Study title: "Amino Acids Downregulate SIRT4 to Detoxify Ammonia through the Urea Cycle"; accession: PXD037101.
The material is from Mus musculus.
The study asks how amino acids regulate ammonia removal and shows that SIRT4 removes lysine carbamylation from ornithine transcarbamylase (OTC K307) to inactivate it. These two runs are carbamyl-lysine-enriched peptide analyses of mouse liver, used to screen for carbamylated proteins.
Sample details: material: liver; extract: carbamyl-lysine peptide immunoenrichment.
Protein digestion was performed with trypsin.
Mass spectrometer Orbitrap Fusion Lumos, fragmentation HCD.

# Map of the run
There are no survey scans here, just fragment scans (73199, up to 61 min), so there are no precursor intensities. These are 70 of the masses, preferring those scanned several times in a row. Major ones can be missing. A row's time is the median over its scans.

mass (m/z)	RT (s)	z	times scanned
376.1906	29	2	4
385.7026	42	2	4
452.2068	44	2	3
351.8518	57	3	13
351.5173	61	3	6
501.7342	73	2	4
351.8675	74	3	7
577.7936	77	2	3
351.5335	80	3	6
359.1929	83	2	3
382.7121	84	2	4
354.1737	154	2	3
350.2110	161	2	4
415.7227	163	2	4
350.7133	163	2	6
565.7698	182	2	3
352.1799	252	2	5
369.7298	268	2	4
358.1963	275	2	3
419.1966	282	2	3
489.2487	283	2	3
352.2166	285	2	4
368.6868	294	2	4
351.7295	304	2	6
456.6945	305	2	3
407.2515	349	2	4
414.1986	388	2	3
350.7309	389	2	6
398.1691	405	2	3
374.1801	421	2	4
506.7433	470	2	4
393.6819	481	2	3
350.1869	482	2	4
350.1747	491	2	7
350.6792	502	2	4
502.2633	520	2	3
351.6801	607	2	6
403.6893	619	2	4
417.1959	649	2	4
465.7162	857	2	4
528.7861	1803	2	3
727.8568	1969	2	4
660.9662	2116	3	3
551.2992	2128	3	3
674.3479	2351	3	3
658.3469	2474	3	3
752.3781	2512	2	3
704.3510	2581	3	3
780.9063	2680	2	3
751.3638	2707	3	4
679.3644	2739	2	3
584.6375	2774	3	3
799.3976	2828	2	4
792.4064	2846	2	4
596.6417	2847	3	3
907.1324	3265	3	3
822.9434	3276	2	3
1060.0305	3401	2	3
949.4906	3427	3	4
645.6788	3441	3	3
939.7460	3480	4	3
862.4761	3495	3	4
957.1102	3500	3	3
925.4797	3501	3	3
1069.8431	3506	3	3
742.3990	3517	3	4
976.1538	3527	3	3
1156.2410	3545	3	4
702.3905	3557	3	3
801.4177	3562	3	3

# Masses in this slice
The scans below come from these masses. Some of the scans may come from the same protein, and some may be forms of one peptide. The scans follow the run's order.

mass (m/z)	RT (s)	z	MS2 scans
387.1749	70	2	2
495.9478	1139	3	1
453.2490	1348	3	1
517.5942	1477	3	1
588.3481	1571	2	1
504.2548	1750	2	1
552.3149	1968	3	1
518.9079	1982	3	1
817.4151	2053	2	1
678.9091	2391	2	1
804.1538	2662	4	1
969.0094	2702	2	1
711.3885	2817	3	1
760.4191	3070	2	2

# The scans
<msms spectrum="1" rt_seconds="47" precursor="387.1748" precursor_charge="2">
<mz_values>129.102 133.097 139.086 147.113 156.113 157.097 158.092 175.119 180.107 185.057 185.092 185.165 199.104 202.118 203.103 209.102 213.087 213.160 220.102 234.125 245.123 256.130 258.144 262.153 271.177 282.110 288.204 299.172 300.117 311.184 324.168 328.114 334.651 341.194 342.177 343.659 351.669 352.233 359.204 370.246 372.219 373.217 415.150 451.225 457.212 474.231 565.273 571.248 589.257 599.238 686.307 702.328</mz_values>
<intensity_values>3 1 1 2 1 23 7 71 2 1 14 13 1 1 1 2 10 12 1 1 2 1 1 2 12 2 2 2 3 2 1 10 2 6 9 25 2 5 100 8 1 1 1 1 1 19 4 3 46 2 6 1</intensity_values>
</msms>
Possible peptides:
  SPDDPSR (confidence 0.99)
Matched peaks:
- 359.204: y3
- 175.119: y1
- 589.257: y5
- 343.659: y6++
- 157.097: a2
- 474.231: y4
- 185.092: b2
- 328.114: int PDD
- 213.087: int PD
- 342.177: y3-NH3
- 158.092: y1-NH3
- 686.307: y6
- 341.194: y3-H2O
- 300.117: b3
- 571.248: y5-H2O
- 282.110: b3-H2O
- 334.651: y6-H2O++
- 245.123: y2-NH3
- 262.153: y2
- 599.238: b6
- 415.150: b4

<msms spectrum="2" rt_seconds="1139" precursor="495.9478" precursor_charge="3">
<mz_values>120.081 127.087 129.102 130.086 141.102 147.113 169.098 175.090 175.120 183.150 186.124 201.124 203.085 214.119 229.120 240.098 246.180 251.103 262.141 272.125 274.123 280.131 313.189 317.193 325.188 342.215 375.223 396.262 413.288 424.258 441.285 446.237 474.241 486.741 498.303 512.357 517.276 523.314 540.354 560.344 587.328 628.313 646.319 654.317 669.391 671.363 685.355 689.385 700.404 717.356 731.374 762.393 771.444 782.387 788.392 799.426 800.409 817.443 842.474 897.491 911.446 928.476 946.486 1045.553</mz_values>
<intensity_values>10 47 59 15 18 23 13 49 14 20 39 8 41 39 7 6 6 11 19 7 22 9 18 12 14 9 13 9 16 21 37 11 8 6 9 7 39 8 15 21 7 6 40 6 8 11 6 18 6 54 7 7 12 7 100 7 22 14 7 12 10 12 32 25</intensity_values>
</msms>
Possible peptides:
  KVNVVEQEK(+57.02)IDK (confidence 0.75)
  another sequence or form (confidence 0.25)
Matched peaks:
- 129.102: y1-H2O
- 441.285: b4
- 946.486: y7
- 1045.553: y8
- 147.113: y1
- 800.409: y6-NH3
- 424.258: b4-NH3
- 560.344: y4
- 262.141: y2
- 689.385: y5
- 313.189: int VNV
- 413.288: a4
- 540.354: b5
- 130.086: y1-NH3
- 817.443: y6
- 325.188: b3-NH3
- 375.223: y3
- 928.476: y7-H2O
- 671.363: y5-H2O
- 342.215: b3
- 669.391: b6
- 512.357: a5
- 799.426: y6-H2O

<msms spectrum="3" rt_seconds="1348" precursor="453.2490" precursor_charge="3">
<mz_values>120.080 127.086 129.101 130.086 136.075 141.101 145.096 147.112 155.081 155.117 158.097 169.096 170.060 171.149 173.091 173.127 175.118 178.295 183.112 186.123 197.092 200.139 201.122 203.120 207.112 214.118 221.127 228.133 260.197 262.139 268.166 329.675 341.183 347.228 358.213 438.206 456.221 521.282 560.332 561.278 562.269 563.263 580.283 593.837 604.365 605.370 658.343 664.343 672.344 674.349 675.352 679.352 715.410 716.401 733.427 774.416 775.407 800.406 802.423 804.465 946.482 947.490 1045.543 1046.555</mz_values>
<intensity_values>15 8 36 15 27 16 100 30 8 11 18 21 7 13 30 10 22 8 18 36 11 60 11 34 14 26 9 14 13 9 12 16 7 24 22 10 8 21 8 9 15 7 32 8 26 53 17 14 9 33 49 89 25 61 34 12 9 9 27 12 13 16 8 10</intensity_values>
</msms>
Possible peptides:
  VNVVEQEK(+57.02)IDK (confidence 0.40)
  another sequence or form (confidence 0.60)
Matched peaks:
- 129.101: y1-H2O
- 186.123: a2
- 147.112: y1
- 214.118: b2
- 947.490: y7 isotope
- 130.086: y1-NH3
- 946.482: y7
- 197.092: b2-NH3
- 800.406: y6-NH3
- 262.139: y2
- 672.344: y5-NH3
- 560.332: y4
- 1045.543: y8

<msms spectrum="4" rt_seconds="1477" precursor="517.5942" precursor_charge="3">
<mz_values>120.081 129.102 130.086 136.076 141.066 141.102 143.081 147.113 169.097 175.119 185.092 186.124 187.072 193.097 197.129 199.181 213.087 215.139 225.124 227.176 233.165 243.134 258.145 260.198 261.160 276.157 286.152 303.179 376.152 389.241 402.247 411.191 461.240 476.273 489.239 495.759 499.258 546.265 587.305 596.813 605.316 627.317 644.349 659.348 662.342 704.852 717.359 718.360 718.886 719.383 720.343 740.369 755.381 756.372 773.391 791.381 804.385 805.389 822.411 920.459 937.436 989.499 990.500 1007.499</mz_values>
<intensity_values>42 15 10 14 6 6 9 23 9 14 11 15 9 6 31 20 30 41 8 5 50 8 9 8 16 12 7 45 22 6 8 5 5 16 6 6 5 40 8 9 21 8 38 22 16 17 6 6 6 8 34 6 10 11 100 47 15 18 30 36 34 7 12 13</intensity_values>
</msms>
Possible peptides:
  AASEK(+57.02)SC(+57.02)NC(+57.02)LLLK (confidence 0.40)
  another sequence or form (confidence 0.60)
Matched peaks:
- 920.459: y7
- 147.113: y1
- 704.852: y11++
- 129.102: y1-H2O
- 1007.499: y8
- 130.086: y1-NH3
- 143.081: b2
- 596.813: y9++
- 260.198: y2
- 989.499: y8-H2O
- 740.369: y12++

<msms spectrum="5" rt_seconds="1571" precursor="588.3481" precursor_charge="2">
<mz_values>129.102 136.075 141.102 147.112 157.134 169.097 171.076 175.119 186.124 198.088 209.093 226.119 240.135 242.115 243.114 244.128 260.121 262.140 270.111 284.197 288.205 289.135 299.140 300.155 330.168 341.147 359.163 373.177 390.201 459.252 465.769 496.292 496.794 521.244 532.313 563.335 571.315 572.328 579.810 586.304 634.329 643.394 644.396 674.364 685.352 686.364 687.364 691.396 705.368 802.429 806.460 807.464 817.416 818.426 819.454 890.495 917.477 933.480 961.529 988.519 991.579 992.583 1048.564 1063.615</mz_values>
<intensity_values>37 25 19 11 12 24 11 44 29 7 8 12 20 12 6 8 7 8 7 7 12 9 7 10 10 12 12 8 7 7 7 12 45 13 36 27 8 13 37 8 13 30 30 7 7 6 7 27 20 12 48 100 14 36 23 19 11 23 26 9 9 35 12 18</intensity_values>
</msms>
Possible peptides:
  LAK(+57.02)YNQILR (confidence 0.90)
Matched peaks:
- 806.460: y6
- 175.119: y1
- 643.394: y5
- 136.075: imm. Y
- 157.134: a2
- 496.292: y7++
- 288.205: y2
- 991.579: y7

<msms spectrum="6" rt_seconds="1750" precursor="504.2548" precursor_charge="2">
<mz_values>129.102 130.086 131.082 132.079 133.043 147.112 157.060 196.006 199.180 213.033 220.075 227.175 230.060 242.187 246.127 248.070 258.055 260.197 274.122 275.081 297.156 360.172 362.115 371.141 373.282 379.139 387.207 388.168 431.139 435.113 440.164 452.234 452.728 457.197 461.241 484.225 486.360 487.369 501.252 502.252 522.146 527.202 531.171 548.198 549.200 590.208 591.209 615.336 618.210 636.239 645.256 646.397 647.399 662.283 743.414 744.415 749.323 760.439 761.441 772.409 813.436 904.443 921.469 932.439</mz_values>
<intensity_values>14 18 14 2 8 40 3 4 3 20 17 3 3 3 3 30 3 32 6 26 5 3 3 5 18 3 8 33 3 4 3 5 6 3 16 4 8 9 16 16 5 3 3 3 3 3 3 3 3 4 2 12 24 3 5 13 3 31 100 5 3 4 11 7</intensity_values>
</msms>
Possible peptides:
  SC(+57.02)NC(+57.02)LLLK (confidence 0.99)
Matched peaks:
- 147.112: y1
- 388.168: int NC(+57.02)L
- 260.197: y2
- 760.439: y6
- 248.070: b2
- 130.086: y1-NH3
- 373.282: y3
- 220.075: a2
- 501.252: int NC(+57.02)LL
- 129.102: y1-H2O
- 646.397: y5
- 387.207: int C(+57.02)LL
- 133.043: imm. C(cam)
- 522.146: b4
- 743.414: y6-NH3
- 435.113: int C(+57.02)NC(+57.02)
- 242.187: y2-H2O
- 230.060: b2-H2O
- 362.115: b3
- 548.198: int C(+57.02)NC(+57.02)L

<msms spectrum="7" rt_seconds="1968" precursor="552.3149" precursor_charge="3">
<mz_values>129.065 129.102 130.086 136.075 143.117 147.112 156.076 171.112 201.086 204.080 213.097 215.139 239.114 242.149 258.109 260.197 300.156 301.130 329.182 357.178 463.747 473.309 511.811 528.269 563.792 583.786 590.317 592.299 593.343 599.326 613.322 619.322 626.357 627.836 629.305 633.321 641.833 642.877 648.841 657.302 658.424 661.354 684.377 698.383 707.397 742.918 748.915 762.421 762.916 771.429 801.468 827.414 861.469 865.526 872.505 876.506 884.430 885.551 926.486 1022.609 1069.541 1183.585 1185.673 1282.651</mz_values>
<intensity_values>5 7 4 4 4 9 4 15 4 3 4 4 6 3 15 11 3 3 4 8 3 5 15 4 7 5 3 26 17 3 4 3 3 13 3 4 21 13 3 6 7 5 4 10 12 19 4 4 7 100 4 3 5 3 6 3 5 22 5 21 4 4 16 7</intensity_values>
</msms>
Possible peptides:
  IGAEVYHNLK(+57.02)NVIK (confidence 0.90)
Matched peaks:
- 771.429: y13++
- 885.551: y7
- 1022.609: y8
- 742.918: y12++
- 593.343: y9++
- 1185.673: y9
- 511.811: y8++
- 171.112: b2
- 258.109: int GAE
- 642.877: y10++
- 707.397: y11++
- 260.197: y2
- 698.383: b12++
- 147.112: y1
- 357.178: int GAEV
- 658.424: y5
- 762.916: y13-NH3++
- 129.102: y1-H2O
- 129.065: int GA
- 473.309: y4
- 884.430: b8
- 762.421: y13-H2O++
- 130.086: y1-NH3
- 136.075: imm. Y
- 633.321: b6
- 143.117: a2
- 201.086: int AE
- 301.130: int YH
- 300.156: int AEV
- 242.149: b3
- 648.841: b11++

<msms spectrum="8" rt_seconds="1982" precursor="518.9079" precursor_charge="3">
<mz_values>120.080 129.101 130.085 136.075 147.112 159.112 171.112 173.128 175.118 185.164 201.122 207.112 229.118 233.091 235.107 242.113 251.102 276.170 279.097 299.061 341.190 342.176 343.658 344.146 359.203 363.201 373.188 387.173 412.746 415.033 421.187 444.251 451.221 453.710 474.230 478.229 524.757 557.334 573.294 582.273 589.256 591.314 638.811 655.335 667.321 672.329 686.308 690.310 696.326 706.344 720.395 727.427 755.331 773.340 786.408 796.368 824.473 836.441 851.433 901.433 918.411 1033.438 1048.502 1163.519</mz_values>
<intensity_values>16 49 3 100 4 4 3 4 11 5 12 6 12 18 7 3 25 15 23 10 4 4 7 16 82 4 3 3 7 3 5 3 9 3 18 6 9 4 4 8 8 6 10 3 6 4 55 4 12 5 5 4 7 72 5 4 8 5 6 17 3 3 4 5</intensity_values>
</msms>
Against scan 1, the neutral mass is about 781.37 Da heavier. Shared peaks include scan 1's y1, y3, y4, y5, y6 and y6++.
Possible peptides:
  YDLDFKSPDDPSR (confidence 0.99)
Matched peaks:
- 136.075: imm. Y
- 359.203: y3
- 773.340: y7
- 686.308: y6
- 251.102: a2
- 279.097: b2
- 474.230: y4
- 901.433: y8
- 344.146: int DLD
- 120.080: imm. F
- 276.170: int FK
- 696.326: y12++
- 201.122: int DL-CO
- 229.118: int DL
- 175.118: y1
- 638.811: y11++
- 451.221: y8++
- 524.757: y9++
- 582.273: y10++
- 589.256: y5
- 343.658: y6++
- 755.331: y7-H2O
- 478.229: int DFKS
- 1163.519: y10
- 1048.502: y9
- 363.201: int FKS
- 342.176: y3-NH3
- 341.190: y3-H2O
- 387.173: y7++

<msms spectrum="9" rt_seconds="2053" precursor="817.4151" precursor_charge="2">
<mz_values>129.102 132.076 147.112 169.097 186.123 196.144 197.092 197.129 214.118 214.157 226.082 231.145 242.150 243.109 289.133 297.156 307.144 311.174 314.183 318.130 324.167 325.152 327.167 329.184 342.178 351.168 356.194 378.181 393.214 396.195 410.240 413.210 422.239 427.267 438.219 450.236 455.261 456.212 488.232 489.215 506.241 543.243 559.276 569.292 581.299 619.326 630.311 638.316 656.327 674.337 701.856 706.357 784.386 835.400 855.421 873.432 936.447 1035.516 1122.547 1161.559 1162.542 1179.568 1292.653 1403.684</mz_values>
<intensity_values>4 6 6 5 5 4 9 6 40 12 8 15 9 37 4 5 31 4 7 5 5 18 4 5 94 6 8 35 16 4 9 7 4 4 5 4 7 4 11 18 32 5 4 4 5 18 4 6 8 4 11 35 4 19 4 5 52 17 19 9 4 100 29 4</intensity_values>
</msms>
Possible peptides:
  VNQIGSVTESLQAC(+57.02)K (confidence 0.90)
  VNQIGSVTESIQAC(+57.02)K (confidence 0.10)
Mass alone cannot separate the I and L versions.
Matched peaks for the first candidate:
- 1179.568: y11
- 342.178: b3
- 936.447: y8
- 214.118: b2
- 243.109: int NQ
- 706.357: y6
- 378.181: y3
- 506.241: y4
- 307.144: y2
- 1292.653: y12
- 1122.547: y10
- 835.400: y7
- 489.215: y4-NH3
- 325.152: b3-NH3
- 619.326: y5
- 1035.516: y9
- 214.157: int QI-CO
- 701.856: y13-H2O++
- 488.232: y4-H2O
- 1161.559: y11-H2O
- 242.150: int QI
- 197.092: b2-NH3
- 356.194: int NQI
- 455.261: b4
- 314.183: a3
- 147.112: y1
- 638.316: y12-NH3++
- 581.299: b6-H2O
- 318.130: int TES
- 329.184: int SLQ
- 324.167: b3-H2O
- 186.123: a2
- 289.133: y2-H2O
- 311.174: int SLQ-H2O
- 129.102: y1-H2O
- 1403.684: y13-NH3
- 427.267: a4
- 1162.542: y11-NH3

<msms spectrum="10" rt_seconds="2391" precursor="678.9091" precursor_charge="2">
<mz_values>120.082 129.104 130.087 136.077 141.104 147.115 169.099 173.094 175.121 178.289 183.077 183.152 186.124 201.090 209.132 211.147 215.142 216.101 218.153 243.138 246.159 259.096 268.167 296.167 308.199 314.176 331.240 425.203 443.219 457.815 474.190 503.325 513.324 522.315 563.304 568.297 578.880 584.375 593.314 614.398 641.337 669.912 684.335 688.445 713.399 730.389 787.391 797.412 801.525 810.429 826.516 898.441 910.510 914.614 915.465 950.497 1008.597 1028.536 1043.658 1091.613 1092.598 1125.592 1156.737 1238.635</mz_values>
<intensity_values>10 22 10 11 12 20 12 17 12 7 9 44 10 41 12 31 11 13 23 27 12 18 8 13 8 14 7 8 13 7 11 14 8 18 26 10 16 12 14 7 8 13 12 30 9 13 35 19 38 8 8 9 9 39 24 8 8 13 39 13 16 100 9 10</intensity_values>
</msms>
Possible peptides:
  EALELLK(+57.02)TAIAK (confidence 0.90)
Matched peaks:
- 201.090: b2
- 914.614: y8
- 1043.658: y9
- 801.525: y7
- 688.445: y6
- 218.153: y2
- 129.104: y1-H2O
- 147.115: y1
- 173.094: a2
- 578.880: y10++
- 314.176: b3
- 503.325: y5
- 296.167: b3-H2O
- 669.912: precursor-H2O++
- 443.219: b4
- 130.087: y1-NH3
- 1156.737: y10
- 183.077: b2-H2O
- 1008.597: b9-H2O
- 425.203: b4-H2O
- 513.324: y9-H2O++
- 614.398: y11++
- 457.815: y8++
- 331.240: y3

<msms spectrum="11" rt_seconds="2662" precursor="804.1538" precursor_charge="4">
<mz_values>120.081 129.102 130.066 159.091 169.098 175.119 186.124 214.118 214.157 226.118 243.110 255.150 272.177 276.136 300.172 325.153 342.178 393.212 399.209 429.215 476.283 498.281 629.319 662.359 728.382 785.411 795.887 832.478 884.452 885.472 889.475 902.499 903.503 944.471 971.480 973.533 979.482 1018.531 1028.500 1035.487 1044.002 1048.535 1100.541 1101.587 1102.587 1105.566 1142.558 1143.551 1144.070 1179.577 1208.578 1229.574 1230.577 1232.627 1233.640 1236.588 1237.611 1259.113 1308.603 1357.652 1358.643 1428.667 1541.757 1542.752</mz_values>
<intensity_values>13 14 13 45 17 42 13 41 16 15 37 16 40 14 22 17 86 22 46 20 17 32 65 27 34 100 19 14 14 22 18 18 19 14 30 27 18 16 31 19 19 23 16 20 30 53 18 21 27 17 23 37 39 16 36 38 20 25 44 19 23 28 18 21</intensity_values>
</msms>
Possible peptides:
  VNQIGSVTESLQAC(+57.02)K(+57.02)LAQSNGWGVMVSHR (confidence 0.55)
  VNQIGSVTESIQAC(+57.02)K(+57.02)LAQSNGWGVMVSHR (confidence 0.15)
  another sequence or form (confidence 0.30)
Mass alone cannot separate the I and L versions.
Matched peaks for the first candidate:
- 785.411: y7
- 342.178: b3
- 629.319: y5
- 399.209: y3
- 159.091: imm. W
- 175.119: y1
- 214.118: b2
- 1230.577: y11 isotope
- 1229.574: y11
- 243.110: int NQ
- 728.382: y6
- 498.281: y4
- 1028.500: y9
- 971.480: y8
- 1428.667: y13
- 1358.643: b25++
- 393.212: y7++
- 1143.551: y20++
- 1542.752: y14 isotope
- 1357.652: y12
- 1541.757: y14
- 979.482: y17++
- 1142.558: y10
- 325.153: b3-NH3
- 884.452: b16-H2O++
- 186.124: a2

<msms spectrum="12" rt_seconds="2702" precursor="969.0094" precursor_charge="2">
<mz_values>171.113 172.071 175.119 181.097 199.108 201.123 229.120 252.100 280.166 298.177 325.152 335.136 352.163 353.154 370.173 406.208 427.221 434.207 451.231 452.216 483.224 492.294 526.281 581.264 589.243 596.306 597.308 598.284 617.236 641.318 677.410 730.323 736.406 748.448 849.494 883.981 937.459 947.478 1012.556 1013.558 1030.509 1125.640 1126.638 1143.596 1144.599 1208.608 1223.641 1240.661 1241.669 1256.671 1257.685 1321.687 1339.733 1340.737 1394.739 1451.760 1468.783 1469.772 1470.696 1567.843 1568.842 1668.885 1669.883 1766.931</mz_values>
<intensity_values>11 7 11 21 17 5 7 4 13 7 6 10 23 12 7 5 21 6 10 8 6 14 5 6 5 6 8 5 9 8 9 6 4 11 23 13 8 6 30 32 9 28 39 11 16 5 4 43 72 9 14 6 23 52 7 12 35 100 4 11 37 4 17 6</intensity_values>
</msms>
Possible peptides:
  GNPTVEVDLYTAK(+57.02)GLFR (confidence 0.75)
  another sequence or form (confidence 0.25)
Matched peaks:
- 1240.661: y10
- 1126.638: y9 isotope
- 1468.783: y12
- 1013.558: y8 isotope
- 1012.556: y8
- 1125.640: y9
- 352.163: b4-H2O
- 1339.733: y11
- 849.494: y7
- 427.221: int PTVE
- 492.294: y4
- 280.166: int PTV-H2O
- 1451.760: y12-NH3
- 748.448: y6
- 1567.843: y13
- 175.119: y1
- 451.231: b5-H2O
- 677.410: y5
- 452.216: b5-NH3
- 641.318: int PTVEVD
- 172.071: b2
- 298.177: int PTV
- 370.173: b4
- 581.264: b6-NH3
- 598.284: b6
- 1223.641: y10-NH3
- 1668.885: y14
- 252.100: b3-NH3

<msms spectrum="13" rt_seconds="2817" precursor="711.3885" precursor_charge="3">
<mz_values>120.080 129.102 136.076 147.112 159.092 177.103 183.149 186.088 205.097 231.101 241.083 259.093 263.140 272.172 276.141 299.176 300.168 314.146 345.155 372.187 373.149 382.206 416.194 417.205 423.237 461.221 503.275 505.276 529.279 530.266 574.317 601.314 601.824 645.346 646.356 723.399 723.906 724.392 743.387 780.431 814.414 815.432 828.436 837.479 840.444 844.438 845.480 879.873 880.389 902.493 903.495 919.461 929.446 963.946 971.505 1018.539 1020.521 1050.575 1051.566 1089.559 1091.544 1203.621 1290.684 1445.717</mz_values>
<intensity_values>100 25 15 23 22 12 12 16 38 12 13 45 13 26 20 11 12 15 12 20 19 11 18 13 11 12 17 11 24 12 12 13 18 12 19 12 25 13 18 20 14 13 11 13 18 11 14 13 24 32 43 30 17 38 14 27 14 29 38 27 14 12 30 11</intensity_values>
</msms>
Possible peptides:
  FGANAILGVSLAVC(+57.02)K(+57.02)AGAVEK (confidence 0.75)
  another sequence or form (confidence 0.25)
Matched peaks:
- 120.080: imm. F
- 205.097: b2
- 919.461: y8
- 1089.559: y10
- 1018.539: y9
- 129.102: y1-H2O
- 147.112: y1
- 373.149: b4-NH3
- 601.824: y11++
- 503.275: y5
- 314.146: int GANA
- 815.432: b16++
- 574.317: y6
- 723.399: y14++
- 177.103: a2
- 461.221: b5
- 645.346: y12++

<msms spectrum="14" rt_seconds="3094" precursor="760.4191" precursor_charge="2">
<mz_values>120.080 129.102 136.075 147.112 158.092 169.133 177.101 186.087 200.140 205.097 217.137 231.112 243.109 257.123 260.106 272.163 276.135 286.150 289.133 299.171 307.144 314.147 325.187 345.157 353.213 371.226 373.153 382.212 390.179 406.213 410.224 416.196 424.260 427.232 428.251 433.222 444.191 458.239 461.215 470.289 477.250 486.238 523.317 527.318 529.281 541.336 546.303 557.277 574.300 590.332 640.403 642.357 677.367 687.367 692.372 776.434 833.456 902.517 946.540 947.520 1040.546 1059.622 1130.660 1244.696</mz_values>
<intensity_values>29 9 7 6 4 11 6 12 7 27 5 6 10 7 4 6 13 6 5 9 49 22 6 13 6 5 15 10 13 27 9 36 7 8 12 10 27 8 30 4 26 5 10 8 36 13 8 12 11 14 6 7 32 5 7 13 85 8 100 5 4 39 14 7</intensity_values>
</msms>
Possible peptides:
  FGANAILGVSLAVC(+57.02)K (confidence 0.99)
Matched peaks:
- 946.540: y9
- 833.456: y8
- 307.144: y2
- 1059.622: y10
- 677.367: y6
- 461.215: b5
- 120.080: imm. F
- 444.191: b5-NH3
- 205.097: b2
- 406.213: y3
- 477.250: y4
- 314.147: int GANA
- 373.153: b4-NH3
- 1130.660: y11
- 590.332: y5
- 276.135: b3
- 390.179: b4
- 776.434: y7
- 186.087: int AN
- 557.277: b6-NH3
- 574.300: b6
- 243.109: int GAN
- 433.222: a5
- 299.171: int NAI
- 129.102: y1-H2O
- 546.303: a6
- 257.123: int ANA
- 1244.696: y12
- 147.112: y1
- 272.163: int SLA
- 177.101: a2
- 289.133: y2-H2O
- 371.226: int VSLA
- 158.092: int AN-CO
- 260.106: int VC(+57.02)

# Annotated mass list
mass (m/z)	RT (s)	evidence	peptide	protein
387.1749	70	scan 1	SPDDPSR	Eno1
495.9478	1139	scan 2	KVNVVEQEK(+57.02)IDK (uncertain)	Eno1, if the peptide is right
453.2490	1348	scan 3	VNVVEQEK(+57.02)IDK (only a guess)	Eno1, if the peptide is right
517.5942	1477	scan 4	AASEK(+57.02)SC(+57.02)NC(+57.02)LLLK (only a guess)	Eno1, if the peptide is right
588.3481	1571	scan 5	LAK(+57.02)YNQILR	Eno1
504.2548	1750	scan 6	SC(+57.02)NC(+57.02)LLLK	Eno1
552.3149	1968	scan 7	IGAEVYHNLK(+57.02)NVIK	Eno1
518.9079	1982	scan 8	YDLDFKSPDDPSR	Eno1
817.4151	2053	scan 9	VNQIGSVTESLQAC(+57.02)K	Eno1 (or a close relative)
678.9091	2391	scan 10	EALELLK(+57.02)TAIAK	Eno1
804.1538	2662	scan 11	VNQIGSVTESLQAC(+57.02)K(+57.02)LAQSNGWGVMVSHR (uncertain)	Eno1 (or a close relative), if the peptide is right
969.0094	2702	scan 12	GNPTVEVDLYTAK(+57.02)GLFR (uncertain)	Eno1 (or a close relative), if the peptide is right
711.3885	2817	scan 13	FGANAILGVSLAVC(+57.02)K(+57.02)AGAVEK (uncertain)	Eno1, if the peptide is right
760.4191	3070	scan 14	FGANAILGVSLAVC(+57.02)K	Eno1 (or a close relative)

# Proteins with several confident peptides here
- Scans 1, 5, 6, 7, 8, 9, 10 and 14: 8 peptides of Alpha-enolase (Eno1, P17182). These scans cover residues 106-120, 184-197, 222-233, 257-269, 336-358 and 404-412 of its 434 residues. 2 of the peptides could also come from a close relative. Scans 2, 3, 4, 11, 12 and 13 may belong here too.